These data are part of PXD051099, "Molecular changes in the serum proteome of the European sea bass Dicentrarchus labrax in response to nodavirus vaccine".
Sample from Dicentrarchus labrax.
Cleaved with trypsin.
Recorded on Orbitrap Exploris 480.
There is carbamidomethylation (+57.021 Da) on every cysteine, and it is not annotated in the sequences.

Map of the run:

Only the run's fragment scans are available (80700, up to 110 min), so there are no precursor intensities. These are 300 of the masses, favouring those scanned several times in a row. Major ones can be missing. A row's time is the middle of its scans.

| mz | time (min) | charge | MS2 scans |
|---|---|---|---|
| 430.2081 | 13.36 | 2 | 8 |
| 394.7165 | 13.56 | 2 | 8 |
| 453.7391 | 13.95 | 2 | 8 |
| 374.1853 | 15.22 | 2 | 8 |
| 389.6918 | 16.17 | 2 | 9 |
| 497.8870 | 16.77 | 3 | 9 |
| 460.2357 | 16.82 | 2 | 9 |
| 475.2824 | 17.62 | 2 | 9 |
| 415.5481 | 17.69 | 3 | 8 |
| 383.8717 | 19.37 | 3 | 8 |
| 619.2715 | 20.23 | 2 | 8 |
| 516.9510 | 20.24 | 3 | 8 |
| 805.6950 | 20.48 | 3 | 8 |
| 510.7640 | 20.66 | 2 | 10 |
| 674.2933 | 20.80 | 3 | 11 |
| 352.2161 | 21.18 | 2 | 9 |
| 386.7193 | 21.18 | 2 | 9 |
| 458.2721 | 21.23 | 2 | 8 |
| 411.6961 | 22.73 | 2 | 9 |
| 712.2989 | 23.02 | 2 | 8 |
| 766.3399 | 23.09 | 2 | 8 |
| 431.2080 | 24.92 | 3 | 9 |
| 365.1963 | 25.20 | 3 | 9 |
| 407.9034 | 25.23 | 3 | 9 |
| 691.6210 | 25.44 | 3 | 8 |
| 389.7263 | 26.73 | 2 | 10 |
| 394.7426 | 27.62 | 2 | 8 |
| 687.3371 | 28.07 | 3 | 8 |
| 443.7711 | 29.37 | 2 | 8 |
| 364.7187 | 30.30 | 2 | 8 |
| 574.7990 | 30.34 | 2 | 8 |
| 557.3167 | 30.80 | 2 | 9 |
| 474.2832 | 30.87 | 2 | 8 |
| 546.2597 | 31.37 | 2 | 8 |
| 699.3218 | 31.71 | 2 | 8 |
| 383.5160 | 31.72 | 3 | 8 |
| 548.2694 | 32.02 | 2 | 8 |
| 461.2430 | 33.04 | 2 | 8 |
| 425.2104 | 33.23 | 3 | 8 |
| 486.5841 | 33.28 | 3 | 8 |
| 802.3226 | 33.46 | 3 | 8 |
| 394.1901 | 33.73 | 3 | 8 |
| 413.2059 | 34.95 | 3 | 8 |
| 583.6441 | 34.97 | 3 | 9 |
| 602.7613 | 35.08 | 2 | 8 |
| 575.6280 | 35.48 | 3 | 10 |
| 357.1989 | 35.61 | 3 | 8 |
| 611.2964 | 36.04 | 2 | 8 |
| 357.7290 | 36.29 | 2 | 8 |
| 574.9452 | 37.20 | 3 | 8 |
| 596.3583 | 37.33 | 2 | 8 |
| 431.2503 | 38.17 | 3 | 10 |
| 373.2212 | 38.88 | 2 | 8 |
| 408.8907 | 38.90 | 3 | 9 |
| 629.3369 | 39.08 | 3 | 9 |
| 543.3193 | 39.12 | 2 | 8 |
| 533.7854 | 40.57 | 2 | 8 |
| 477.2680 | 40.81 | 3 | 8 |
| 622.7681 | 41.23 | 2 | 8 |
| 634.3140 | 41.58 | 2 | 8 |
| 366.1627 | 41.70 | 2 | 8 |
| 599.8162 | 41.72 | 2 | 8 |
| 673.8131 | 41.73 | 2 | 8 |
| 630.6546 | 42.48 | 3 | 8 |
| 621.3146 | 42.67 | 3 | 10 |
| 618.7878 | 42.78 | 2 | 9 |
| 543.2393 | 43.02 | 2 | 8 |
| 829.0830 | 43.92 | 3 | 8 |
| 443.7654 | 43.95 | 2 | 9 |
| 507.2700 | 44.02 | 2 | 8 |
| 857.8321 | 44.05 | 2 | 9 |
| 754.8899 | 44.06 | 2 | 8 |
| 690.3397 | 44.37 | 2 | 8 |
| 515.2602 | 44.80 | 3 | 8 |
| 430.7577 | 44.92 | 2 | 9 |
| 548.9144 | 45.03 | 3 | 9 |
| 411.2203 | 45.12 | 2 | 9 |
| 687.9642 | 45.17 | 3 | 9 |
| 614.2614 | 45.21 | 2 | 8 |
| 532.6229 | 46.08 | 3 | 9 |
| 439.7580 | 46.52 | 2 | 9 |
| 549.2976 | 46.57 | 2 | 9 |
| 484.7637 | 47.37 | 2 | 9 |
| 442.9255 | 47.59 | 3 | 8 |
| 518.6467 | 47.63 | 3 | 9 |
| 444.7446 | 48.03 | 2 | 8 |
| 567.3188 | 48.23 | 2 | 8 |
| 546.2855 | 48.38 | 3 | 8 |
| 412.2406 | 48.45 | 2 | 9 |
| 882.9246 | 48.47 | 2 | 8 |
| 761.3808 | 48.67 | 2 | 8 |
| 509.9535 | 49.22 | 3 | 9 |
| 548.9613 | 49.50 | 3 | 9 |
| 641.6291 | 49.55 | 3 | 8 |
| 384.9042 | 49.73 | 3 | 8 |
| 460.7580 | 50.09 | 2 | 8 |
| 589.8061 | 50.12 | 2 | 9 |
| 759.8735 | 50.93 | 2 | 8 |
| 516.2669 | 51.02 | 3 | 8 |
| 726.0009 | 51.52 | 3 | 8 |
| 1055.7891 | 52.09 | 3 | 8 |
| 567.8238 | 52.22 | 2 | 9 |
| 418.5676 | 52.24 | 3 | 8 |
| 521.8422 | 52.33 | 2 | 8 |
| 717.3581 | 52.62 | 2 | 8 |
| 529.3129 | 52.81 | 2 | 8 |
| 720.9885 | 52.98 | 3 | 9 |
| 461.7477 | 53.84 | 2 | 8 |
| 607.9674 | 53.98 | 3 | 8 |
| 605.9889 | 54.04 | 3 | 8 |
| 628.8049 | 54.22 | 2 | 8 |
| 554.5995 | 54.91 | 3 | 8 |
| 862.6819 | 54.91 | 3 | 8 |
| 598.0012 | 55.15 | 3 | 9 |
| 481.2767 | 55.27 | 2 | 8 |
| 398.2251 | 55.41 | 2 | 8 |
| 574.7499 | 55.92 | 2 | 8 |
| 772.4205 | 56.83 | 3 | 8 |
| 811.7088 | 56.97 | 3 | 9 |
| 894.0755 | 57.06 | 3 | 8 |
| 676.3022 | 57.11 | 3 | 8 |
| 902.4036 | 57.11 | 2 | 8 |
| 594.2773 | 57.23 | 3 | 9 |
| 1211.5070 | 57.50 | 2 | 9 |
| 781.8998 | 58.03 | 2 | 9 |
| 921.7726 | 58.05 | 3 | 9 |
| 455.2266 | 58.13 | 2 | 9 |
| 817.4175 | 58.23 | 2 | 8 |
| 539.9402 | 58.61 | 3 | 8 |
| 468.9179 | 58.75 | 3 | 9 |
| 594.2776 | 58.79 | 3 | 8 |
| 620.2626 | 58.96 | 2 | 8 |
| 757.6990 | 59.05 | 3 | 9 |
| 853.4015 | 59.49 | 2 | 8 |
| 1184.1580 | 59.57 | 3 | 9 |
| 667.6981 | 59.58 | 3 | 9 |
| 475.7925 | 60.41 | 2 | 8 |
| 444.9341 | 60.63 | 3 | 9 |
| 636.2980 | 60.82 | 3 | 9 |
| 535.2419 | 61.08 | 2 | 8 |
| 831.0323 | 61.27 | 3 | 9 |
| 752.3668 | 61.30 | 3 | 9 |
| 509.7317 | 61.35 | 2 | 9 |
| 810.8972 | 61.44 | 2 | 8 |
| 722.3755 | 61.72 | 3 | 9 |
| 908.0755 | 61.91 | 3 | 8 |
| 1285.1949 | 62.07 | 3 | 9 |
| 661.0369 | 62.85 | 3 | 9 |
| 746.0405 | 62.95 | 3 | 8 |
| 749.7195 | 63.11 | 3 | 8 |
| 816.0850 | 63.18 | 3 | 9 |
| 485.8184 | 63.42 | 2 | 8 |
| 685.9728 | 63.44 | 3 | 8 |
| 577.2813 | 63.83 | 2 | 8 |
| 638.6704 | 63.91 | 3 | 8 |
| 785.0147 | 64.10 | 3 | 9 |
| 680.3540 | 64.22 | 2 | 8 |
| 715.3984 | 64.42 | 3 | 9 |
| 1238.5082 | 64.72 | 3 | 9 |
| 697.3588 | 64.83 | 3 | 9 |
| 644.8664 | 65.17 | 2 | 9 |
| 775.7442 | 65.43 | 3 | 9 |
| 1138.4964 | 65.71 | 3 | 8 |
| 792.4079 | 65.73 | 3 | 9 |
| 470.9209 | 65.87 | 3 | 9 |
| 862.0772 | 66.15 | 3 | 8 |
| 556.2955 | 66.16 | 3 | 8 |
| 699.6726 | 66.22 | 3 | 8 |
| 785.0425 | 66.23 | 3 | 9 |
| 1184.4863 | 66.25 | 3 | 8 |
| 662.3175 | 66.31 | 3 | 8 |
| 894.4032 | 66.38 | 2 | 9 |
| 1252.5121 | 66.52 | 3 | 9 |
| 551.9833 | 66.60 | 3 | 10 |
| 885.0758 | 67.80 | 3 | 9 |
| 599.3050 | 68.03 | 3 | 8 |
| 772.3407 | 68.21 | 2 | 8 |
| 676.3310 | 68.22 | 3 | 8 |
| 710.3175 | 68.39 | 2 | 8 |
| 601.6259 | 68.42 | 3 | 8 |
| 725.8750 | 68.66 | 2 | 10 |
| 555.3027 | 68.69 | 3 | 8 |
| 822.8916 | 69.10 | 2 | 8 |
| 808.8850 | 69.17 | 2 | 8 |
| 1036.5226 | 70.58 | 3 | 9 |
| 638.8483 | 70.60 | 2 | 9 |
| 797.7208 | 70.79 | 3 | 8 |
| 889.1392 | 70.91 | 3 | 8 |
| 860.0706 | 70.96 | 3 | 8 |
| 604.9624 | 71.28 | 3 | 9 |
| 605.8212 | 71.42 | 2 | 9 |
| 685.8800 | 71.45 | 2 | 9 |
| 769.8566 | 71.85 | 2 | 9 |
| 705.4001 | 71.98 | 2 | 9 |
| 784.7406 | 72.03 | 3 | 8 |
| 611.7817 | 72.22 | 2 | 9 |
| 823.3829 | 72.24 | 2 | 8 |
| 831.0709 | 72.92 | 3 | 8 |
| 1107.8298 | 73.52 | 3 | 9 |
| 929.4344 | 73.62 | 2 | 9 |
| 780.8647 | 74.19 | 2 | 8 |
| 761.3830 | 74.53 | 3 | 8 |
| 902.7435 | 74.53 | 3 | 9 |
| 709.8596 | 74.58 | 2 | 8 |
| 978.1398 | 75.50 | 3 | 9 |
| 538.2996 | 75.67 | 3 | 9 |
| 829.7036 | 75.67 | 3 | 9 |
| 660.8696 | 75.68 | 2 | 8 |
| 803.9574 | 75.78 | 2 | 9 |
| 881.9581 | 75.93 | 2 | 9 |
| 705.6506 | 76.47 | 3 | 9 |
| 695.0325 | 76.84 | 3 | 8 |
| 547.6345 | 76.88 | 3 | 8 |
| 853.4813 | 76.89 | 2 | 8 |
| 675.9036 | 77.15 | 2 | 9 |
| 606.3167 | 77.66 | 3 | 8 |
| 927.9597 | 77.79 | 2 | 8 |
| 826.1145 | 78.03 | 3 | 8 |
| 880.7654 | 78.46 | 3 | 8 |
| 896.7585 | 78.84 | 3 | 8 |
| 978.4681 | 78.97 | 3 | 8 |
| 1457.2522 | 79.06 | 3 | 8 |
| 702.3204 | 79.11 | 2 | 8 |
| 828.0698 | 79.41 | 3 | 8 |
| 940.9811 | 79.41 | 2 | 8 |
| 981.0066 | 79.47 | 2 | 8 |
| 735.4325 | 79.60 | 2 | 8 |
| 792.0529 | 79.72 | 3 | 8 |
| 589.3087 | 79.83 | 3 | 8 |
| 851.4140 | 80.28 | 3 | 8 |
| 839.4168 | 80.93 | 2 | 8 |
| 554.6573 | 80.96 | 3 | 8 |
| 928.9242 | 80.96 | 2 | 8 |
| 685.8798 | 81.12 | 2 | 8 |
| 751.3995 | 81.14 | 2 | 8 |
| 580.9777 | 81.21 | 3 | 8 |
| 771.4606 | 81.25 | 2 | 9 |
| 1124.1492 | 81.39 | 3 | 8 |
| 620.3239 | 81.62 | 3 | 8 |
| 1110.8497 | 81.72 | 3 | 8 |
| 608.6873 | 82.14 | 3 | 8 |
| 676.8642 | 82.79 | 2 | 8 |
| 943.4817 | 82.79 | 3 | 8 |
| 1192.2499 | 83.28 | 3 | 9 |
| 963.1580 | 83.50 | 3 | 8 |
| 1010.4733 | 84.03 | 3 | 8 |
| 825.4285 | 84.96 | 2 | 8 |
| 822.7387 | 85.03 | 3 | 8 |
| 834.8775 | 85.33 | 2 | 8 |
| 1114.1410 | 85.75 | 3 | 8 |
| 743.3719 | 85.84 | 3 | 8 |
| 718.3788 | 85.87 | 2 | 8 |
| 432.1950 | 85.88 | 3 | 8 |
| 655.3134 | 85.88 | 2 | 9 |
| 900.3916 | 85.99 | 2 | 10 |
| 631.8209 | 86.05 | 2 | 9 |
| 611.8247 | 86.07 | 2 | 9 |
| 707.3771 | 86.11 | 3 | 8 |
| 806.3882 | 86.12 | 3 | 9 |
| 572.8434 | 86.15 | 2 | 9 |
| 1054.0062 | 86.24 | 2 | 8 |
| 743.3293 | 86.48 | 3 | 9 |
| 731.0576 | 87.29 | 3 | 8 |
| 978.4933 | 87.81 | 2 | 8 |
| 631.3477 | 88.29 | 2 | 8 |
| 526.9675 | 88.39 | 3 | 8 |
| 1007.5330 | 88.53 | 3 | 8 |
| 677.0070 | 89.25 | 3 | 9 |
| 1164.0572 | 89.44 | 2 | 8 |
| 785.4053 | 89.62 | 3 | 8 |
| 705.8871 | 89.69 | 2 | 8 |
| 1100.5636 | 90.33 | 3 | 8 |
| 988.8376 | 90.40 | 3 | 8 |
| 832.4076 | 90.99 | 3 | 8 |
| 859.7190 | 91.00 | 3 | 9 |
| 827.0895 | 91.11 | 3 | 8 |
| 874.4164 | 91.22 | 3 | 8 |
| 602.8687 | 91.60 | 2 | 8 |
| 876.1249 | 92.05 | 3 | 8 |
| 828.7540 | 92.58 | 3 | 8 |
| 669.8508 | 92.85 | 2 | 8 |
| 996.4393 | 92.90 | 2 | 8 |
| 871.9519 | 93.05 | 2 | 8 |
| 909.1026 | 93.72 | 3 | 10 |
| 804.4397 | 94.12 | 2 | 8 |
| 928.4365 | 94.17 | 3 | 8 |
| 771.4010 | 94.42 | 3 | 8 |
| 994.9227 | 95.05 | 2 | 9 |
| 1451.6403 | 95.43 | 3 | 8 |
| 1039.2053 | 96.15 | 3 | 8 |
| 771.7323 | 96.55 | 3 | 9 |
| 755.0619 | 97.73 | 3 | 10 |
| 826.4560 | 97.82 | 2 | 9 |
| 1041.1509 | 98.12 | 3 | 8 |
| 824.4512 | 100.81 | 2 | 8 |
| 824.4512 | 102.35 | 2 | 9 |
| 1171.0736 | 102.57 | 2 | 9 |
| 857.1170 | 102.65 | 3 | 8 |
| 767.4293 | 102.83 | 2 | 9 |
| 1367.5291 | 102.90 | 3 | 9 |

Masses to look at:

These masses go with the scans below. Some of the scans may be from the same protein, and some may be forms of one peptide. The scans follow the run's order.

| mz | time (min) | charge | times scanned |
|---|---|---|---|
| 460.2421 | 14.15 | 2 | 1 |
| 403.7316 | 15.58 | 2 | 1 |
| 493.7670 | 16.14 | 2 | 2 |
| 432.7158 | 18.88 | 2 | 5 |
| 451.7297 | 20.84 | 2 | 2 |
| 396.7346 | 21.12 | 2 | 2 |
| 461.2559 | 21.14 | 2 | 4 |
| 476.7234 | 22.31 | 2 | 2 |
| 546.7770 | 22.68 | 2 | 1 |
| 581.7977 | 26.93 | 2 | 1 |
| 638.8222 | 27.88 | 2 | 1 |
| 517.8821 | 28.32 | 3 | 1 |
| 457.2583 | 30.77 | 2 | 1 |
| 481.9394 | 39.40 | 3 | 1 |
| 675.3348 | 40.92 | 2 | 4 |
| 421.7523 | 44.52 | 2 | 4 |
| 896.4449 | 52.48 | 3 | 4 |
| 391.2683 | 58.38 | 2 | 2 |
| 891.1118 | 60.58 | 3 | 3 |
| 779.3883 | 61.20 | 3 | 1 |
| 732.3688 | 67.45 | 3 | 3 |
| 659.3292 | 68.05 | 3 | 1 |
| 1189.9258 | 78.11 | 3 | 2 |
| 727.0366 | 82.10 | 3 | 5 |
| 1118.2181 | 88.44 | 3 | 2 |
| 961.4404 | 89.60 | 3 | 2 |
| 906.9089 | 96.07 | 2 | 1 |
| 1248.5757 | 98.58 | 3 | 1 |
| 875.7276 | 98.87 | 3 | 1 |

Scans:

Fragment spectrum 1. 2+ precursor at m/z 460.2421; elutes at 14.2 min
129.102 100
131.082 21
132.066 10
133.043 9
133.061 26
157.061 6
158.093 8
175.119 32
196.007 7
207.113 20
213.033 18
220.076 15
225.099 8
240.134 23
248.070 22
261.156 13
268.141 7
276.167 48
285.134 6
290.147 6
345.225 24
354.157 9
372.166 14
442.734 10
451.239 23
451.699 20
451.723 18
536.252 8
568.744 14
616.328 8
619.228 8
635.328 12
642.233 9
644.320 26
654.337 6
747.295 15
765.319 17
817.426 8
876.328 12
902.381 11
Peaks accounted for:
- y1 +R, 175.119
- y2 +T, 276.167
- y4 +ME, 536.252
- y5 +V, 635.328
- b5, 644.320
- y1-NH3, 158.093
- b2-NH3, 268.141
- a5, 616.328
- p-H2O++, 451.239
Peptide call: QRVMETR
Confidence in the match: almost certain
Source protein: a variant or close relative of C1q domain-containing protein (LOC127363979, A0A8P4KT61)

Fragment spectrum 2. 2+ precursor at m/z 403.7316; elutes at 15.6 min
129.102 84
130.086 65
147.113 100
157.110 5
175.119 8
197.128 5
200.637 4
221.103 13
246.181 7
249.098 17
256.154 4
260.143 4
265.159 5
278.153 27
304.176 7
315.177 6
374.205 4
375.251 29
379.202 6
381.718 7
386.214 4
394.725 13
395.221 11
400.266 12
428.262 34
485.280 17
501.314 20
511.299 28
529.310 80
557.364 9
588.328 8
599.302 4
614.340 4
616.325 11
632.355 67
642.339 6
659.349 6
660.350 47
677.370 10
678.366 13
Peaks accounted for:
- y1 +K, 147.113
- y2 +M, 278.153
- y3 +T, 379.202
- b3 +RGT, 315.177
- b4 +I, 428.262
- b5 +T, 529.310
- b5++, 265.159
- b6 +M, 660.350
- y1-H2O, 129.102
- y1-NH3, 130.086
- y2-H2O, 260.143
- b5-H2O, 511.299
- b5-H2O++, 256.154
- b6-H2O, 642.339
- a4, 400.266
- a5, 501.314
- a6, 632.355
- p-H2O++, 394.725
- p-NH3++, 395.221
Peptide call: RGTITMK
Confidence in the match: highly likely
Source protein: Complement component C8 gamma chain (CO8G, E6ZIH6)

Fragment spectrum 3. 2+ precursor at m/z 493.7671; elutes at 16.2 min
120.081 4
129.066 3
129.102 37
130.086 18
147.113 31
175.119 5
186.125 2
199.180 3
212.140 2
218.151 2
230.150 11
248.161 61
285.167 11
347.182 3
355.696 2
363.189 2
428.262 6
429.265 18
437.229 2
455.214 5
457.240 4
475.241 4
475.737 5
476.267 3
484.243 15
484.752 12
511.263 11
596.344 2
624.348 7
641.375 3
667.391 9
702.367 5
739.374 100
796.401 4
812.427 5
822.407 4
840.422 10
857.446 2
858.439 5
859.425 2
Peaks accounted for:
- y1 +K, 147.113
- y2 +T, 248.161
- y3 +D, 363.189
- y4 +L, 476.267
- y6 +PE, 702.367
- b2 +GA, 129.066
- b3 +R, 285.167
- b5 +PE, 511.263
- b6 +L, 624.348
- b7 +D, 739.374
- b8 +T, 840.422
- y1-H2O, 129.102
- y1-NH3, 130.086
- y2-H2O, 230.150
- b8-H2O, 822.407
- a8, 812.427
- int(PELD), 455.214
Peptide call: GARPELDTK
Confidence in the match: almost certain
Source protein: Complement component C8 gamma chain (CO8G, E6ZIH6)

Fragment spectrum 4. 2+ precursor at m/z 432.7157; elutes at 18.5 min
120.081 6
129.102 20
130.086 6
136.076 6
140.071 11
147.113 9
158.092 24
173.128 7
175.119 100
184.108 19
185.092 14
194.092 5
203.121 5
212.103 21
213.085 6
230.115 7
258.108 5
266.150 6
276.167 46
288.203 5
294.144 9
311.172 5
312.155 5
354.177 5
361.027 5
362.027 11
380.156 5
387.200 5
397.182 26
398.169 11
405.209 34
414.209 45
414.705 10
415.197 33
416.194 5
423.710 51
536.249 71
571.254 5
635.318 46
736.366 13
Peaks accounted for:
- y1 +R, 175.119
- y2 +T, 276.167
- y3 +E, 405.209
- y4 +M, 536.249
- y5 +V, 635.318
- y6 +T, 736.366
- b2 +QT, 230.115
- y1-NH3, 158.092
- y3-H2O, 387.200
- b2-H2O, 212.103
- b2-NH3, 213.085
- b3-H2O, 311.172
- b3-NH3, 312.155
- b5-H2O, 571.254
- p-H2O++, 423.710
Peptide call: QTVMETR
Confidence in the match: almost certain
Source protein: C1q domain-containing protein (LOC127363979, A0A8P4KT61)

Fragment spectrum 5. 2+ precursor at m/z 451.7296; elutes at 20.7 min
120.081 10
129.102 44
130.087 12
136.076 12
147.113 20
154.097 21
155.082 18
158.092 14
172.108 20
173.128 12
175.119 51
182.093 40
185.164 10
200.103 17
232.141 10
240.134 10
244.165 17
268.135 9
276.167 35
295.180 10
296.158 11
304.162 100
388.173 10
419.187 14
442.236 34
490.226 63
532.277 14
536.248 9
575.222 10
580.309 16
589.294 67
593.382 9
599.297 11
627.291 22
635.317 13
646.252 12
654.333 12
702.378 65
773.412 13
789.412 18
Relative to scan 1, the neutral mass is about 17.02 Da lighter. Shared peaks include scan 1's y1, y2, y4 and y5. Shifted by that mass: that scan's b5 to 627.291.
Peaks accounted for:
- y1 +R, 175.119
- y2 +T, 276.167
- y4 +ME, 536.248
- y5 +V, 635.317
- b5, 627.291
- y1-NH3, 158.092
- y6-H2O, 773.412
- a5, 599.297
Peptide call: (pyro)-QRVMETR
Confidence in the match: almost certain
Source protein: a variant or close relative of C1q domain-containing protein (LOC127363979, A0A8P4KT61)

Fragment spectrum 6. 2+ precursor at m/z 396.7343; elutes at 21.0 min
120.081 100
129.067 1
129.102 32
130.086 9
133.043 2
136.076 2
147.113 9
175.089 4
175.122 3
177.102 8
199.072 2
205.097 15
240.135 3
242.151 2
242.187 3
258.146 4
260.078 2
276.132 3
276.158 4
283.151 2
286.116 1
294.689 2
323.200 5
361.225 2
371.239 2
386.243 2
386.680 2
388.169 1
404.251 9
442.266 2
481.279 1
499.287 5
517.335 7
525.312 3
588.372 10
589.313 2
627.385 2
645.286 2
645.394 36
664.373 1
Peaks accounted for:
- y1 +K, 147.113
- y2 +E, 276.158
- y3 +K, 404.251
- y4 +I, 517.335
- y5 +A, 588.372
- y5++, 294.689
- y6 +G, 645.394
- y6++, 323.200
- b2 +FG, 205.097
- b3 +A, 276.132
- y1-H2O, 129.102
- y1-NH3, 130.086
- y2-H2O, 258.146
- y3-H2O, 386.243
- y6-H2O, 627.385
- a2, 177.102
- int(GA), 129.067
- int(GAI), 242.151
- int(IK), 242.187
- int(AIKE), 442.266
- Imm-F, 120.081
Peptide call: FGAIKEK
Confidence in the match: almost certain
Source protein: C1q domain-containing protein (LOC127363979, A0A8P4KT61)

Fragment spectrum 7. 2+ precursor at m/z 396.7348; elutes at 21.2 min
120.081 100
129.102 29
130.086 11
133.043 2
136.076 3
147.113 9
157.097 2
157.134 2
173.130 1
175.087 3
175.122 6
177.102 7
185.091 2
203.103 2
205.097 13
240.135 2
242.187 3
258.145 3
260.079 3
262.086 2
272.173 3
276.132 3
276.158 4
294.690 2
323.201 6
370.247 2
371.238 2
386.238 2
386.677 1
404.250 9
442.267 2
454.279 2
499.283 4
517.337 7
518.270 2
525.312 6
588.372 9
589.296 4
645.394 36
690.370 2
Same precursor as scan 6 and at about the same time. Recurring here: scan 6's y1, y2, y3, y4, y5, y5++, y6 and y6++.
Peaks accounted for:
- y1 +K, 147.113
- y2 +E, 276.158
- y3 +K, 404.250
- y4 +I, 517.337
- y5 +A, 588.372
- y5++, 294.690
- y6 +G, 645.394
- y6++, 323.201
- b2 +FG, 205.097
- b3 +A, 276.132
- y1-H2O, 129.102
- y1-NH3, 130.086
- y2-H2O, 258.145
- y3-H2O, 386.238
- a2, 177.102
- int(IK), 242.187
- int(GAIK), 370.247
- int(AIKE), 442.267
- Imm-F, 120.081
Peptide call: FGAIKEK
Confidence in the match: almost certain
Source protein: C1q domain-containing protein (LOC127363979, A0A8P4KT61)

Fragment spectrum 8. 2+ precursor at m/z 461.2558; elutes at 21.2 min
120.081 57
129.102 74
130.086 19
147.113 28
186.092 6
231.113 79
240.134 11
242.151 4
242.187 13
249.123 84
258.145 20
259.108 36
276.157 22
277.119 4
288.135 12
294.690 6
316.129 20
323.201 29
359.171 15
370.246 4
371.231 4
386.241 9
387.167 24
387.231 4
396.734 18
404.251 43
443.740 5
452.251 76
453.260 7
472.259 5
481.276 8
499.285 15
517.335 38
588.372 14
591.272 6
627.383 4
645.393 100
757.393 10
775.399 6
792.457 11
Relative to scan 7, the neutral mass is about 129.04 Da heavier. Shared peaks include that scan's y1, y2, y3, y4, y5, y5++, y6 and y6++.
Peaks accounted for:
- y1 +K, 147.113
- y2 +E, 276.157
- y3 +K, 404.251
- y4 +I, 517.335
- y5 +A, 588.372
- y5++, 294.690
- y6 +G, 645.393
- y6++, 323.201
- y7 +F, 792.457
- y7++, 396.734
- b2 +EF, 277.119
- b7, 775.399
- y1-H2O, 129.102
- y1-NH3, 130.086
- y2-H2O, 258.145
- y3-H2O, 386.241
- y6-H2O, 627.383
- b2-H2O, 259.108
- b3-H2O, 316.129
- b4-H2O, 387.167
- b7-H2O, 757.393
- a2, 249.123
- p-H2O++, 452.251
- int(GAI), 242.151
- int(IK), 242.187
- int(GAIK), 370.246
- int(IKE), 371.231
- Imm-F, 120.081
Peptide call: EFGAIKEK
Confidence in the match: almost certain
Source protein: C1q domain-containing protein (LOC127363979, A0A8P4KT61)

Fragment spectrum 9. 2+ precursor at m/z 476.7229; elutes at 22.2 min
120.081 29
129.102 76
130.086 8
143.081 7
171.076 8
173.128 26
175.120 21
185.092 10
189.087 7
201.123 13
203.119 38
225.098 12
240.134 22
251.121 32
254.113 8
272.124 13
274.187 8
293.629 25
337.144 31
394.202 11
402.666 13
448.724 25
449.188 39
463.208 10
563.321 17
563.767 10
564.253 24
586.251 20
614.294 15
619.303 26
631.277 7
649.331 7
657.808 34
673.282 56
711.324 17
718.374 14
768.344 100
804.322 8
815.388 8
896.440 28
Peaks accounted for:
- y1 +R, 175.120
- y2 +V, 274.187
- y5 +TDE, 619.303
- y6 +V, 718.374
- y4-NH3++, 251.121
- y7-H2O++, 394.202
- b2-CH4SO, 171.076
Peptide call: M(ox)SVTDEVR
Confidence in the match: highly likely
Source protein: Vitellogenin domain-containing protein (pum2, A0A8C4FGP8)
Another precursor seems to contribute: ISTTEKGFTCQR (3+), giving b2 201.123, y3 463.208, y4 564.253, y5 711.324, y6 768.344, y7 896.440

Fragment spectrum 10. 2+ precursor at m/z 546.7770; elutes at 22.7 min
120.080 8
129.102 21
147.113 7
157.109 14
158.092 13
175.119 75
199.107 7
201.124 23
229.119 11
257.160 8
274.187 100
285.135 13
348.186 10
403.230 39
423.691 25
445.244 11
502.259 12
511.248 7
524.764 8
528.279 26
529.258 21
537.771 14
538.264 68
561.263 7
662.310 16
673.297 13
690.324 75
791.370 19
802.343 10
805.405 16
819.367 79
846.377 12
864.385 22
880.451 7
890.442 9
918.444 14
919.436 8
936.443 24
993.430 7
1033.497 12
Peaks accounted for:
- y1 +R, 175.119
- y2 +V, 274.187
- y3 +E, 403.230
- y7, 805.405
- y8 +M, 936.443
- b6, 690.324
- b7 +E, 819.367
- y1-H2O, 157.109
- y1-NH3, 158.092
- y2-NH3, 257.160
- b6-NH3, 673.297
- b7-NH3, 802.343
- a7, 791.370
- p-H2O++, 537.771
- p-NH3++, 538.264
- int(VT), 201.124
- int(EV), 229.119
Peptide call: RMSVTDEVR
Confidence in the match: almost certain
Source protein: Vitellogenin domain-containing protein (pum2, A0A8C4FGP8)

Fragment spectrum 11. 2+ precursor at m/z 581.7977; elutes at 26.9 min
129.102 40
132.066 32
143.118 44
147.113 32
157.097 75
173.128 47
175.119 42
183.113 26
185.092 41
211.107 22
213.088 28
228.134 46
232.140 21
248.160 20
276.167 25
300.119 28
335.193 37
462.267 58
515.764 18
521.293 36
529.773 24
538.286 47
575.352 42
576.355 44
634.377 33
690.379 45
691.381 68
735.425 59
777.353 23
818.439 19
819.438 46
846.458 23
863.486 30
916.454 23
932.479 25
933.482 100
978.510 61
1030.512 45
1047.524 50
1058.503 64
Peaks accounted for:
- y1 +K, 147.113
- y2 +T, 248.160
- y3 +S, 335.193
- y5 +SV, 521.293
- y6 +L, 634.377
- y7 +T, 735.425
- y8 +Q, 863.486
- y9 +D, 978.510
- y10++ +P, 538.286
- b2 +SP, 185.092
- b3 +D, 300.119
- y1-H2O, 129.102
- y8-NH3, 846.458
- y10-NH3++, 529.773
- a2, 157.097
Peptide call: SPDQTLSVSTK
Confidence in the match: highly likely
Source protein: Complement component C8 gamma chain (CO8G, E6ZIH6)

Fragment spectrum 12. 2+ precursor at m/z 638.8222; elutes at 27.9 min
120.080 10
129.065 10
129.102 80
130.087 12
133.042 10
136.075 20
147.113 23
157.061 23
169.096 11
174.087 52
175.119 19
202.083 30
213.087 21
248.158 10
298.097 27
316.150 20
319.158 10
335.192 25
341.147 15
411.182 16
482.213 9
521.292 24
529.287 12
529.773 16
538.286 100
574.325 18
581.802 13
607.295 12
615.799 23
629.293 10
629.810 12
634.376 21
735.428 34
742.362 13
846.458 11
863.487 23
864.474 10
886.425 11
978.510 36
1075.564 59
Compared with scan 11, the neutral mass is about 114.05 Da heavier. The peaks in common include scan 11's y2, y3, y5, y6, y7, y8, y9 and y10++.
Peaks accounted for:
- y1 +K, 147.113
- y2 +T, 248.158
- y3 +S, 335.192
- y5 +SV, 521.292
- y6 +L, 634.376
- y7 +T, 735.428
- y8 +Q, 863.487
- y9 +D, 978.510
- y10 +P, 1075.564
- y10++, 538.286
- y11++ +S, 581.802
- b2 +NS, 202.083
- y1-H2O, 129.102
- y1-NH3, 130.087
- y8-NH3, 846.458
- y10-NH3++, 529.773
- a2, 174.087
- int(PD), 213.087
- int(PDQ), 341.147
Peptide call: NSPDQTLSVSTK
Confidence in the match: almost certain
Source protein: Complement component C8 gamma chain (CO8G, E6ZIH6)

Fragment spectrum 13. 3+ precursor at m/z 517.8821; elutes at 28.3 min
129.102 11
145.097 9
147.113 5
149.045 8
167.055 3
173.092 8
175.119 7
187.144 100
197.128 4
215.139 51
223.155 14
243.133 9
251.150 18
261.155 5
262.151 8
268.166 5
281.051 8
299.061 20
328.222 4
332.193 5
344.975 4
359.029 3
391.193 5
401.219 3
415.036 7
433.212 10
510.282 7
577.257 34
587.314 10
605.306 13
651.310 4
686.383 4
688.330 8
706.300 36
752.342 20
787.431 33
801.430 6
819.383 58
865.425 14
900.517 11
Peaks accounted for: -
Peptide call: unassigned
Several fragments fit a peptide of similar m/z: TLLEGEESR (2+), giving y1 175.119, b2 215.139, y2 262.151, b3 328.222, y3 391.193, y5 577.257, y6 706.300, y7 819.383

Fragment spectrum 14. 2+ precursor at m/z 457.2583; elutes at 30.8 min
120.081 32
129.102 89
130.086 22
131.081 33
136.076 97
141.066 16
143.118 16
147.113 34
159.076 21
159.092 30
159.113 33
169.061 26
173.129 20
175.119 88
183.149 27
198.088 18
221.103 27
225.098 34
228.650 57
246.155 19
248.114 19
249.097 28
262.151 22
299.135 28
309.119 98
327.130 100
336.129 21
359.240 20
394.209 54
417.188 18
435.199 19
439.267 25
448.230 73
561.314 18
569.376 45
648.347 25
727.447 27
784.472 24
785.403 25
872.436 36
Peaks accounted for:
- y1 +R, 175.119
- y2 +A, 246.155
- y3 +I, 359.240
- y4++ +P, 228.650
- y5 +I, 569.376
- y7 +GT, 727.447
- y8 +G, 784.472
- y4-NH3, 439.267
- b2-H2O, 169.061
- b4-H2O, 327.130
- a2, 159.076
Peptide call: EGGTIPIAR
Confidence in the match: almost certain
Source protein: Peptidase M20 dimerisation domain-containing protein (cndp1, A0A8P4GJY0)

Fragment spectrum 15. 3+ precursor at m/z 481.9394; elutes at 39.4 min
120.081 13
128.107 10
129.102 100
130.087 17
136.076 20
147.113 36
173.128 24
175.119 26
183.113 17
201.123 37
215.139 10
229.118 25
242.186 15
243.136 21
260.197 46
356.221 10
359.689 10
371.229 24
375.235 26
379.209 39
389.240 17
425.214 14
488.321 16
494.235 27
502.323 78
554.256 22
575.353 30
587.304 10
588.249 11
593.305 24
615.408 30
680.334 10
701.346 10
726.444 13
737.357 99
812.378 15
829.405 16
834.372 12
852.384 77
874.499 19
Peaks accounted for:
- y1 +K, 147.113
- y2 +L, 260.197
- y3 +E, 389.240
- y4 +L, 502.323
- y5 +I, 615.408
- b2 +LK, 242.186
- b3 +E, 371.229
- b5 +SE, 587.304
- b6 +N, 701.346
- b7 +Q, 829.405
- y1-H2O, 129.102
- y1-NH3, 130.087
- y6-NH3, 726.444
- y10-NH3++, 593.305
- b7-NH3, 812.378
- int(ILE), 356.221
Peptide call: LKESENQILELK
Confidence in the match: almost certain
Source protein: C1q domain-containing protein (LOC127363979, A0A8P4KT61)
Another precursor seems to contribute: AGTVNKGELSISLR (3+), giving y1 175.119, y3 375.235, y4 488.321, y5 575.353, y8 874.499

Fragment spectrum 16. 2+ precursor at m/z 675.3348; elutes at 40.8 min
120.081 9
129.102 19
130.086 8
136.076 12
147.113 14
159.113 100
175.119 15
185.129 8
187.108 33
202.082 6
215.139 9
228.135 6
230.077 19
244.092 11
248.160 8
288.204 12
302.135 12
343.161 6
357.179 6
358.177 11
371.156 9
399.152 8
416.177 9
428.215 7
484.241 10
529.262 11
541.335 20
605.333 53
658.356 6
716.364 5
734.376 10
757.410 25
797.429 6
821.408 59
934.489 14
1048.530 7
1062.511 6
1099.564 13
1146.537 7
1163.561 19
Peaks accounted for:
- y1 +K, 147.113
- y2 +T, 248.160
- y5 +PM(ox)L, 605.333
- y6 +E, 734.376
- y7 +S, 821.408
- y8 +L, 934.489
- y9 +N, 1048.530
- y10 +D, 1163.561
- b2 +SV, 187.108
- b3 +D, 302.135
- b4 +N, 416.177
- b5 +L, 529.262
- y1-H2O, 129.102
- y1-NH3, 130.086
- y5-CH4SO, 541.335
- y6-H2O, 716.364
- y7-CH4SO, 757.410
- y10-CH4SO, 1099.564
- y10-NH3, 1146.537
- b4-NH3, 399.152
- a2, 159.113
- int(DN-CO), 202.082
- int(LT), 215.139
- int(NL), 228.135
- int(DN), 230.077
- int(DNL), 343.161
- int(PM(ox)L), 358.177
Peptide call: SVDNLSEPM(ox)LTK
Confidence in the match: almost certain
Source protein: Complement component C8 gamma chain (CO8G, E6ZIH6)

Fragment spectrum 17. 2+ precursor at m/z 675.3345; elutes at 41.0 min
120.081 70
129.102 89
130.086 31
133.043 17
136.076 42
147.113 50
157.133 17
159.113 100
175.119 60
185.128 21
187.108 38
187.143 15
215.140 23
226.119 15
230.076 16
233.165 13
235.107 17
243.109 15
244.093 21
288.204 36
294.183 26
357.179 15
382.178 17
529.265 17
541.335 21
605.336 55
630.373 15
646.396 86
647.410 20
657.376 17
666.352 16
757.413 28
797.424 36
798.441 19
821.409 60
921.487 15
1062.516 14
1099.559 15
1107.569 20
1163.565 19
Same precursor as scan 16 and at about the same time. Recurring here: scan 16's b2, b5, y1, y5, y7 and y10.
Peaks accounted for:
- y1 +K, 147.113
- y5, 605.336
- y7 +SE, 821.409
- y10 +DNL, 1163.565
- b2 +SV, 187.108
- b5 +DNL, 529.265
- y1-H2O, 129.102
- y1-NH3, 130.086
- y5-CH4SO, 541.335
- y7-CH4SO, 757.413
- y10-CH4SO, 1099.559
- a2, 159.113
Peptide call: SVDNLSEPM(ox)LTK
Confidence in the match: highly likely
Source protein: Complement component C8 gamma chain (CO8G, E6ZIH6)

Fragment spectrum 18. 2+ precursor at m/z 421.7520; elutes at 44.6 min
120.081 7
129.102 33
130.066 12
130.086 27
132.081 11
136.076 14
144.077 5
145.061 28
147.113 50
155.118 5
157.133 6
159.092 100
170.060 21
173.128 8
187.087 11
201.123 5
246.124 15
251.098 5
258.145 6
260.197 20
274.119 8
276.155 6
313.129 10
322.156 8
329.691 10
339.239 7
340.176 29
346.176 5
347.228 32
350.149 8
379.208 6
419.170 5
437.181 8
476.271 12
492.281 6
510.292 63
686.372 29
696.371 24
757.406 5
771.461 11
Peaks accounted for:
- y1 +K, 147.113
- y2 +E, 276.155
- b3 +PLK, 339.239
- y1-H2O, 129.102
- y1-NH3, 130.086
- y2-H2O, 258.145
Peptide call: PLKDLEK
Confidence in the match: about even
Runners-up: KIPDLEK [less likely]

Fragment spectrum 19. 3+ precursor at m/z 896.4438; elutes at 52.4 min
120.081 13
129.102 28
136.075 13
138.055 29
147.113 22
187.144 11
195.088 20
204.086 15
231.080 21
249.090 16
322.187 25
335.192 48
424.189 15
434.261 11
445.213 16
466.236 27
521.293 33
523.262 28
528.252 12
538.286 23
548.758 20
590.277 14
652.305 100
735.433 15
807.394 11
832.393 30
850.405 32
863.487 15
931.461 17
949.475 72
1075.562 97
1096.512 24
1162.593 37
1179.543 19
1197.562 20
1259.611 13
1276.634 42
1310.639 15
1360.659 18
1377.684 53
Compared with scan 12, this peptide measures about 1410.68 Da heavier. Recurring here: scan 12's y1, y3, y5, y8, y10 and y10++.
Peaks accounted for:
- y1 +K, 147.113
- y3 +ST, 335.192
- y4 +V, 434.261
- y5 +S, 521.293
- y8 +QTL, 863.487
- y10 +PD, 1075.562
- y10++, 538.286
- y11 +S, 1162.593
- y12 +N, 1276.634
- y13 +T, 1377.684
- b2 +HG, 195.088
- b4 +TQ, 424.189
- b5 +V, 523.262
- b6 +E, 652.305
- b8 +PT, 850.405
- b9 +V, 949.475
- b10 +M(ox), 1096.512
- b10++, 548.758
- b11 +T, 1197.562
- b12 +L, 1310.639
- y1-H2O, 129.102
- y12-NH3, 1259.611
- y13-NH3, 1360.659
- b4-NH3++, 204.086
- b8-H2O, 832.393
- b9-H2O, 931.461
- b9-H2O++, 466.236
- b11-H2O, 1179.543
- b11-H2O++, 590.277
- int(M(ox)T-H2O), 231.080
- int(M(ox)T), 249.090
- int(PTVM(ox)), 445.213
Peptide call: HGTQVEPTVM(ox)TLTNSPDQTLSVSTK
Confidence in the match: almost certain
Source protein: Complement component C8 gamma chain (CO8G, E6ZIH6)

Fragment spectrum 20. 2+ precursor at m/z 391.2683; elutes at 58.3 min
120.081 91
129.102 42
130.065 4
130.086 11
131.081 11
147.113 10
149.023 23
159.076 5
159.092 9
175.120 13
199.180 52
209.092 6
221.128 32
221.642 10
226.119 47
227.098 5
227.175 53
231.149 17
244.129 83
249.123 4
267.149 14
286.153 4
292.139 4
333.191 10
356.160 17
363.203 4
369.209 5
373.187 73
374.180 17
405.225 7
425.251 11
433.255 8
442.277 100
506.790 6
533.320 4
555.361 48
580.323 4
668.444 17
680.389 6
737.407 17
Peaks accounted for:
- y1 +R, 175.120
- y4 +PGI, 442.277
- y4++, 221.642
- y5 +I, 555.361
- y6 +L, 668.444
- b2 +IL, 227.175
- y4-NH3, 425.251
- a2, 199.180
Peptide call: ILIPGIR
Confidence in the match: highly likely
Source protein: Peptidase M20 dimerisation domain-containing protein (cndp1, A0A8P4GJY0)

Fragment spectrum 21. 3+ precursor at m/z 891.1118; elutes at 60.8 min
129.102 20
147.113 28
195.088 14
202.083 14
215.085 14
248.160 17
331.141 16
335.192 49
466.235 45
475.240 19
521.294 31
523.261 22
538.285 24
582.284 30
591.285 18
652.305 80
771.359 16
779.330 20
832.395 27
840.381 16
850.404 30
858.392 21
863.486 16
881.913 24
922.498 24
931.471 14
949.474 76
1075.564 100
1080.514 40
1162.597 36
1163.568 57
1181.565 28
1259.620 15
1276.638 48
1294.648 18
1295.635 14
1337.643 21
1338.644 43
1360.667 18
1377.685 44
Against scan 19, the neutral mass is about 16.00 Da lighter. The peaks in common include that scan's y3, y5, y8, y10, y10++, y11, y12 and y13. Shifted by that mass: scan 19's b10 to 1080.514, b11 to 1181.565, b12 to 1294.648.
Peaks accounted for:
- y1 +K, 147.113
- y2 +T, 248.160
- y3 +S, 335.192
- y5 +SV, 521.294
- y8 +QTL, 863.486
- y10 +PD, 1075.564
- y10++, 538.285
- y11 +S, 1162.597
- y12 +N, 1276.638
- y13 +T, 1377.685
- b2 +HG, 195.088
- b5 +TQV, 523.261
- b6 +E, 652.305
- b8 +PT, 850.404
- b9 +V, 949.474
- b9++, 475.240
- b10 +M, 1080.514
- b11 +T, 1181.565
- b11++, 591.285
- b12 +L, 1294.648
- y1-H2O, 129.102
- y12-NH3, 1259.620
- y13-NH3, 1360.667
- b8-H2O, 832.395
- b9-H2O, 931.471
- b9-H2O++, 466.235
- b11-H2O++, 582.284
- int(NS), 202.083
Peptide call: HGTQVEPTVMTLTNSPDQTLSVSTK
Confidence in the match: almost certain
Source protein: Complement component C8 gamma chain (CO8G, E6ZIH6)

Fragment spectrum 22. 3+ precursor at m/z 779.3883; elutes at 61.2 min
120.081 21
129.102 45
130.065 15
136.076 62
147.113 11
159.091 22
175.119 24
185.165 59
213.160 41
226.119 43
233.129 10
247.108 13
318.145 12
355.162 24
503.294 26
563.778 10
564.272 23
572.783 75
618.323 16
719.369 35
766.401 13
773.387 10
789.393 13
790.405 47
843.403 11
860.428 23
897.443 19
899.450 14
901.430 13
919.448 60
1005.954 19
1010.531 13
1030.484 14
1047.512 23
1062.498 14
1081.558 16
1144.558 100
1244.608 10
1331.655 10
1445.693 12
Peaks accounted for:
- y1 +R, 175.119
- y5, 766.401
- y6 +M, 897.443
- y7 +I, 1010.531
- y8 +A, 1081.558
- y9 +Y, 1244.608
- y10 +S, 1331.655
- y11 +N, 1445.693
- y16++, 1005.954
- y17++ +I, 1062.498
- b2 +IV, 213.160
- a2, 185.165
- p-H2O+++, 773.387
- Imm-Y, 136.076
Peptide call: IVIGETDYNSYAIMYYHKR
Confidence in the match: highly likely
Source protein: Complement component C8 gamma chain (CO8G, E6ZIH6)

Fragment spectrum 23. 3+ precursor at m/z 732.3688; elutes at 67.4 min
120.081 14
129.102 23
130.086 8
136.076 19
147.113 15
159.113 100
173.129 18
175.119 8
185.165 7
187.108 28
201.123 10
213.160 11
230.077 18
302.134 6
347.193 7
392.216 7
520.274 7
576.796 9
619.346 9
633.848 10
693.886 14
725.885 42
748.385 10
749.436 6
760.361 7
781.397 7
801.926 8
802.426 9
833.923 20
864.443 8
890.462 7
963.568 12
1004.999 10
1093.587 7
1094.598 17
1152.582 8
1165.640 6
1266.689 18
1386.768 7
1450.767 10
Compared with scan 16, this peptide measures about 845.43 Da heavier. Shared peaks include that scan's b2, b3 and y1. Shifted by that mass: that scan's y2 to 1093.587 (y9 here), y5 to 1450.767 (y12 here).
Peaks accounted for:
- y1 +K, 147.113
- y3 +AE, 347.193
- y7, 864.443
- y9 +TK, 1093.587
- y12 +PM(ox)L, 1450.767
- y12++, 725.885
- y14++ +SE, 833.923
- y15++ +L, 890.462
- y17++ +DN, 1004.999
- b2 +SV, 187.108
- b3 +D, 302.134
- y1-H2O, 129.102
- y1-NH3, 130.086
- y12-CH4SO, 1386.768
- y12-CH4SO++, 693.886
- y13-H2O++, 781.397
- y14-CH4SO++, 801.926
- a2, 159.113
- int(LS-CO), 173.129
- int(LS), 201.123
- int(DN), 230.077
- Imm-F, 120.081
- y14-CH4SO++ iso1, 802.426
Peptide call: SVDNLSEPM(ox)LTKFEQLAEK
Confidence in the match: almost certain
Source protein: Complement component C8 gamma chain (CO8G, E6ZIH6)

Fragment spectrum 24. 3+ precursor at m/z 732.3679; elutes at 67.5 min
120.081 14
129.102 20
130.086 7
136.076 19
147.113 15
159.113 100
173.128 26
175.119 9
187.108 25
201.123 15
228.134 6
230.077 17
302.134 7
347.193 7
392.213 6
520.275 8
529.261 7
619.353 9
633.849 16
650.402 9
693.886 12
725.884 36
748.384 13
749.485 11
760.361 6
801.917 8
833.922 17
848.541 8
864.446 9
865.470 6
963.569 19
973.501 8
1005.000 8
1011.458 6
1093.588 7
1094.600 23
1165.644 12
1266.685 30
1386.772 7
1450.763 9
Same precursor as scan 23 and at about the same time. The peaks in common include scan 23's y1, y3, y7, y9, y12, y12++, y14++ and y17++.
Peaks accounted for:
- y1 +K, 147.113
- y3 +AE, 347.193
- y7, 864.446
- y9 +TK, 1093.588
- y12 +PM(ox)L, 1450.763
- y12++, 725.884
- y14++ +SE, 833.922
- y17++ +DNL, 1005.000
- b2 +SV, 187.108
- b3 +D, 302.134
- b5 +NL, 529.261
- y1-H2O, 129.102
- y1-NH3, 130.086
- y12-CH4SO++, 693.886
- y14-CH4SO++, 801.917
- a2, 159.113
- int(LS-CO), 173.128
- int(LS), 201.123
- int(NL), 228.134
- int(DN), 230.077
- Imm-F, 120.081
Peptide call: SVDNLSEPM(ox)LTKFEQLAEK
Confidence in the match: highly likely
Source protein: Complement component C8 gamma chain (CO8G, E6ZIH6)

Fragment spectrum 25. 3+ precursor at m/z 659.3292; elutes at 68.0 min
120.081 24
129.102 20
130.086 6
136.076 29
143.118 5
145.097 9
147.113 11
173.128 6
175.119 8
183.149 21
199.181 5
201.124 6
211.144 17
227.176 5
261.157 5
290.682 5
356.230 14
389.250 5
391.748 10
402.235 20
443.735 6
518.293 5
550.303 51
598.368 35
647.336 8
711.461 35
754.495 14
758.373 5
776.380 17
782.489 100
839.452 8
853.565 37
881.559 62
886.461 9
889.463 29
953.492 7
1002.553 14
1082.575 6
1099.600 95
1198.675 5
Peaks accounted for:
- y1 +K, 147.113
- y4 +PGT, 402.235
- y15++, 758.373
- y1-H2O, 129.102
- y1-NH3, 130.086
- Imm-F, 120.081
- Imm-Y, 136.076
Peptide call: YPTVSIHGIEGAFSDPGTK
Confidence in the match: about even
Source protein: Peptidase M20 dimerisation domain-containing protein (cndp1, A0A8P4GJY0), if the peptide is right

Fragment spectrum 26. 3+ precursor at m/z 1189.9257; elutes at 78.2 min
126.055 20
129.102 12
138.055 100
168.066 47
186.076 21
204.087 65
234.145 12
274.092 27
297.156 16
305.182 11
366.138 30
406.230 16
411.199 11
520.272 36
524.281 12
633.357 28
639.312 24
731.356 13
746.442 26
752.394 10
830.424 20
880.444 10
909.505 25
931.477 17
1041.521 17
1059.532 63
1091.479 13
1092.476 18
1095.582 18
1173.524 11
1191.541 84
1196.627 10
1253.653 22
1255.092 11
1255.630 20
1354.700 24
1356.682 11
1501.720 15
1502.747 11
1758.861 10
Peaks accounted for:
- y2 +SK, 234.145
- y3 +A, 305.182
- y4 +T, 406.230
- y5 +N, 520.272
- y6 +L, 633.357
- y7 +L, 746.442
- y8 +Y, 909.505
- y9 +W, 1095.582
- y10 +T, 1196.627
- y11 +G, 1253.653
- y12 +T, 1354.700
- b7, 731.356
- b8 +V, 830.424
- b9 +T, 931.477
- b10 +Q, 1059.532
- y1-H2O, 129.102
- b10-H2O, 1041.521
- int(QPA), 297.156
- int(PAQN), 411.199
- int(PAQNI), 524.281
- int(PAQNID), 639.312
Peptide call: SKVEATDVTQPAQNIDIQQM(ox)TGTWYLLNTASK
Confidence in the match: almost certain
Source protein: Complement component C8 gamma chain (CO8G, E6ZIH6)

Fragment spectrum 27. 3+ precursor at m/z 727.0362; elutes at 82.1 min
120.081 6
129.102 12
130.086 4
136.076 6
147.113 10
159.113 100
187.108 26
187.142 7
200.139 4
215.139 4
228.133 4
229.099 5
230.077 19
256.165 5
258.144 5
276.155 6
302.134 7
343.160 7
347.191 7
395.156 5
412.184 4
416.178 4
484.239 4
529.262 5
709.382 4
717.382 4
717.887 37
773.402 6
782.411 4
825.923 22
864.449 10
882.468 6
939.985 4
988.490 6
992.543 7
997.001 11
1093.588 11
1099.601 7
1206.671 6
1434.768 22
Against scan 24, the neutral mass is about 16.00 Da lighter. Shared peaks include scan 24's b2, b3, b5, y1, y3, y7 and y9. Moved by the same mass, divided by the ion's charge: that scan's y12 to 1434.768, y12++ to 717.887, y14++ to 825.923, y17++ to 997.001.
Peaks accounted for:
- y1 +K, 147.113
- y2 +E, 276.155
- y3 +A, 347.191
- y6 +EQL, 717.382
- y7 +F, 864.449
- y8 +K, 992.543
- y9 +T, 1093.588
- y10 +L, 1206.671
- y12 +PM, 1434.768
- y12++, 717.887
- y13++ +E, 782.411
- y14++ +S, 825.923
- y15++ +L, 882.468
- y17++ +DN, 997.001
- b2 +SV, 187.108
- b3 +D, 302.134
- b4 +N, 416.178
- b5 +L, 529.262
- y1-H2O, 129.102
- y1-NH3, 130.086
- y2-H2O, 258.144
- y13-H2O++, 773.402
- y17-NH3++, 988.490
- a2, 159.113
- int(LT-CO), 187.142
- int(NL-CO), 200.139
- int(LT), 215.139
- int(NL), 228.133
- int(PM), 229.099
- int(DN), 230.077
- int(DNL), 343.160
- Imm-F, 120.081
Peptide call: SVDNLSEPMLTKFEQLAEK
Confidence in the match: almost certain
Source protein: Complement component C8 gamma chain (CO8G, E6ZIH6)

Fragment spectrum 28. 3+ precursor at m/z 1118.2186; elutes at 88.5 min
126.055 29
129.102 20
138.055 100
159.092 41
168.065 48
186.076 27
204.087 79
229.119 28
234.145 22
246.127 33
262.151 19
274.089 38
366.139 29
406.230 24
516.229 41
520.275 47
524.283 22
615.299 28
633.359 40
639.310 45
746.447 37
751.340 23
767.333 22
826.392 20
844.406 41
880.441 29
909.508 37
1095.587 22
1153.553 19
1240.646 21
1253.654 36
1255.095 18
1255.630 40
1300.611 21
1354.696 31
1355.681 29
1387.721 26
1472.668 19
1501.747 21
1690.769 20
Against scan 26, this peptide measures about 215.12 Da lighter. The peaks in common include scan 26's y4, y5, y6, y7, y8, y9, y11 and y12. Moved by the same mass: that scan's b7 to 516.229 (b5 here), b8 to 615.299 (b6 here), b10 to 844.406 (b8 here).
Peaks accounted for:
- y2 +SK, 234.145
- y4 +TA, 406.230
- y5 +N, 520.275
- y6 +L, 633.359
- y7 +L, 746.447
- y8 +Y, 909.508
- y9 +W, 1095.587
- y11 +GT, 1253.654
- y12 +T, 1354.696
- y13 +M(ox), 1501.747
- b2 +VE, 229.119
- b5 +ATD, 516.229
- b6 +V, 615.299
- b8 +TQ, 844.406
- y1-H2O, 129.102
- b8-H2O, 826.392
- int(PAQNI), 524.283
- int(PAQNID), 639.310
- Imm-W, 159.092
Peptide call: VEATDVTQPAQNIDIQQM(ox)TGTWYLLNTASK
Confidence in the match: highly likely
Source protein: Complement component C8 gamma chain (CO8G, E6ZIH6)

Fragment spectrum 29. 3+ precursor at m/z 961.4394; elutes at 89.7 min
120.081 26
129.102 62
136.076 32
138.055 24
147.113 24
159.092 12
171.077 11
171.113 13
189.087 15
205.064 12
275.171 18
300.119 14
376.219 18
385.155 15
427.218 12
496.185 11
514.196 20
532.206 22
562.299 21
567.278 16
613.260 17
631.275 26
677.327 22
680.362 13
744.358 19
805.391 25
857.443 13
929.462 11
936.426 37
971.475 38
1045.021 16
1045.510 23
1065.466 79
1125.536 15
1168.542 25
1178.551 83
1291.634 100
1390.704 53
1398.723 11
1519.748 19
Peaks accounted for:
- y1 +K, 147.113
- y16++, 971.475
- y17++ +F, 1045.021
- y19++ +SC, 1168.542
- b2 +TS, 189.087
- y1-H2O, 129.102
- b2-H2O, 171.077
- b3-H2O, 300.119
- Imm-F, 120.081
Peptide call: TSETQSCFPDMCEFLKEFGAIKEK
Confidence in the match: about even
Source protein: C1q domain-containing protein (LOC127363979, A0A8P4KT61), if the peptide is right

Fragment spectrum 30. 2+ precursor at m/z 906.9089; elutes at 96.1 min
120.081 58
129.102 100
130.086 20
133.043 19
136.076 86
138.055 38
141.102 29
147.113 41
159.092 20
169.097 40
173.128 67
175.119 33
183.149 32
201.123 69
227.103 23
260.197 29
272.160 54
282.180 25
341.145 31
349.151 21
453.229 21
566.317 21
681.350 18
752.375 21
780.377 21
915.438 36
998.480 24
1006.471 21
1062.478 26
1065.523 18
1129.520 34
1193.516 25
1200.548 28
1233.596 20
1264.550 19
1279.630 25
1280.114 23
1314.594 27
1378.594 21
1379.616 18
Peaks accounted for:
- y1 +R, 175.119
- y3 +FM, 453.229
- y4 +I, 566.317
- y6 +AD, 752.375
- y7 +Y, 915.438
- y8 +M(ox), 1062.478
- y9 +M, 1193.516
- y10 +A, 1264.550
- y11 +N, 1378.594
- b2 +SI, 201.123
- b3 +A, 272.160
- y8-CH4SO, 998.480
- y9-CH4SO, 1129.520
- y10-CH4SO, 1200.548
- y11-CH4SO, 1314.594
- a2, 173.128
- int(AYN), 349.151
- Imm-F, 120.081
- Imm-Y, 136.076
Peptide call: SIAYNAMM(ox)YADIFMR
Confidence in the match: highly likely
Source protein: Vitellogenin domain-containing protein (pum2, A0A8C4FGP8)

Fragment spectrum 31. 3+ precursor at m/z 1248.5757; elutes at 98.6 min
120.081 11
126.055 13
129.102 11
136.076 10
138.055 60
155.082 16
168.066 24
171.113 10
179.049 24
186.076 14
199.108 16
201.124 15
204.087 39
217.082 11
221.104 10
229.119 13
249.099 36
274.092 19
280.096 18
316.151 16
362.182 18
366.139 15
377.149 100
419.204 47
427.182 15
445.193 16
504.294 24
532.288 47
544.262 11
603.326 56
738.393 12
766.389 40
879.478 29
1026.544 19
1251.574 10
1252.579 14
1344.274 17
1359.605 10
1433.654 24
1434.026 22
Peaks accounted for:
- y1 +C, 179.049
- y2 +T, 280.096
- y3 +P, 377.149
- y23++, 1359.605
- b2 +(pyro)-QH, 249.099
- b3 +L, 362.182
- b4 +G, 419.204
- b5 +L, 532.288
- b6 +A, 603.326
- b7 +Y, 766.389
- b8 +L, 879.478
- b9 +F, 1026.544
- a2, 221.104
- a5, 504.294
- a7, 738.393
- int(LG), 171.113
- int(PT), 199.108
- int(TV), 201.124
- int(TVD), 316.151
- Imm-F, 120.081
- Imm-Y, 136.076
Peptide call: (pyro)-QHLGLAYLFPFPTYSHCGTVDQEHVINCVPTC
Confidence in the match: highly likely
Source protein: Complement component C8 gamma chain (CO8G, E6ZIH6)

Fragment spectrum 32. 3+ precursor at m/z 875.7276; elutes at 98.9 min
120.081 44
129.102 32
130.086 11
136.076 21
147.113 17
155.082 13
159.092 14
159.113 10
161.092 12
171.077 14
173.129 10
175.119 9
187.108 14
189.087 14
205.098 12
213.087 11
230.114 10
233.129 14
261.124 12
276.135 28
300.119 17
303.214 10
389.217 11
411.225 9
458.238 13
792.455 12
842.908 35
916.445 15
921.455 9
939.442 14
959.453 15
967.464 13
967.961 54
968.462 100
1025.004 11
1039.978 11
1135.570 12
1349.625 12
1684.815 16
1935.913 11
Peaks accounted for:
- y1 +K, 147.113
- y7, 792.455
- y14, 1684.815
- y14++, 842.908
- y15++ +F, 916.445
- y17++ +SC, 1039.978
- b2 +TS, 189.087
- y1-H2O, 129.102
- y1-NH3, 130.086
- b2-H2O, 171.077
- b3-H2O, 300.119
- a2, 161.092
- int(FGA), 276.135
- int(FGAI), 389.217
- Imm-F, 120.081
Peptide call: TSETQSCFPDMCEFLKEFGAIK
Confidence in the match: highly likely
Source protein: C1q domain-containing protein (LOC127363979, A0A8P4KT61)

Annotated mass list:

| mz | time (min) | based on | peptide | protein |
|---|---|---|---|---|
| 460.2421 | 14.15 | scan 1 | QRVMETR | a variant or close relative of C1q domain-containing protein (A0A8P4KT61) |
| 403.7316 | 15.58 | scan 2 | RGTITMK | CO8G |
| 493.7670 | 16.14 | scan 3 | GARPELDTK | CO8G |
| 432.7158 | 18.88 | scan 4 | QTVMETR | C1q domain-containing protein (A0A8P4KT61) |
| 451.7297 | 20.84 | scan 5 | (pyro)-QRVMETR | a variant or close relative of C1q domain-containing protein (A0A8P4KT61) |
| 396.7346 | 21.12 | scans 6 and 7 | FGAIKEK | C1q domain-containing protein (A0A8P4KT61) |
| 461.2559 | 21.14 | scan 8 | EFGAIKEK | C1q domain-containing protein (A0A8P4KT61) |
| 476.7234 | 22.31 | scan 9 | M(ox)SVTDEVR | pum2 |
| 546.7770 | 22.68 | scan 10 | RMSVTDEVR | pum2 |
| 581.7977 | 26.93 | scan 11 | SPDQTLSVSTK | CO8G |
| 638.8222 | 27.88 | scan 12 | NSPDQTLSVSTK | CO8G |
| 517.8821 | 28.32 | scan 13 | unknown | - |
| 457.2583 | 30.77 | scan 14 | EGGTIPIAR | cndp1 |
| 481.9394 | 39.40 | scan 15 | LKESENQILELK | C1q domain-containing protein (A0A8P4KT61) |
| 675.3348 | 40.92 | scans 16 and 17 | SVDNLSEPM(ox)LTK | CO8G |
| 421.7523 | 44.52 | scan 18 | PLKDLEK (only a guess) | - |
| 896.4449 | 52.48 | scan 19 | HGTQVEPTVM(ox)TLTNSPDQTLSVSTK | CO8G |
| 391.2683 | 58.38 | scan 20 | ILIPGIR | cndp1 |
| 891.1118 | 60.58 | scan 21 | HGTQVEPTVMTLTNSPDQTLSVSTK | CO8G |
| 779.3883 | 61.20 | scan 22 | IVIGETDYNSYAIMYYHKR | CO8G |
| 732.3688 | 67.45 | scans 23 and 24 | SVDNLSEPM(ox)LTKFEQLAEK | CO8G |
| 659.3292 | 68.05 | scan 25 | YPTVSIHGIEGAFSDPGTK (uncertain) | cndp1, if the peptide is right |
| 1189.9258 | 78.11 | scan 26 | SKVEATDVTQPAQNIDIQQM(ox)TGTWYLLNTASK | CO8G |
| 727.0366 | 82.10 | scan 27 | SVDNLSEPMLTKFEQLAEK | CO8G |
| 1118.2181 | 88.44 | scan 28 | VEATDVTQPAQNIDIQQM(ox)TGTWYLLNTASK | CO8G |
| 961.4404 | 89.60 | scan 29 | TSETQSCFPDMCEFLKEFGAIKEK (uncertain) | C1q domain-containing protein (A0A8P4KT61), if the peptide is right |
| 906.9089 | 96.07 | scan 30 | SIAYNAMM(ox)YADIFMR | pum2 |
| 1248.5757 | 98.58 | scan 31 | (pyro)-QHLGLAYLFPFPTYSHCGTVDQEHVINCVPTC | CO8G |
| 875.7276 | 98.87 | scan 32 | TSETQSCFPDMCEFLKEFGAIK | C1q domain-containing protein (A0A8P4KT61) |

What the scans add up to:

- Scans 1, 4, 5, 6, 7, 8, 15 and 32: 6 peptides of C1q domain-containing protein (LOC127363979, A0A8P4KT61) or of its close relatives. Scan 29 may belong here too.
- Scans 2, 3, 11, 12, 16, 17, 19, 21, 22, 23, 24, 26, 27, 28 and 31: 11 peptides of Complement component C8 gamma chain (CO8G, E6ZIH6). These scans cover residues 29-60, 67-91, 118-151 and 156-206 of its 206 residues.
- Scans 9, 10 and 30: 3 peptides of Vitellogenin domain-containing protein (pum2, A0A8C4FGP8). These scans cover residues 490-498 and 738-752 of its 3248 residues.
- Scans 14 and 20: 2 peptides of Peptidase M20 dimerisation domain-containing protein (cndp1, A0A8P4GJY0). These scans cover residues 298-304 and 455-463 of its 519 residues. Scan 25 may belong here too.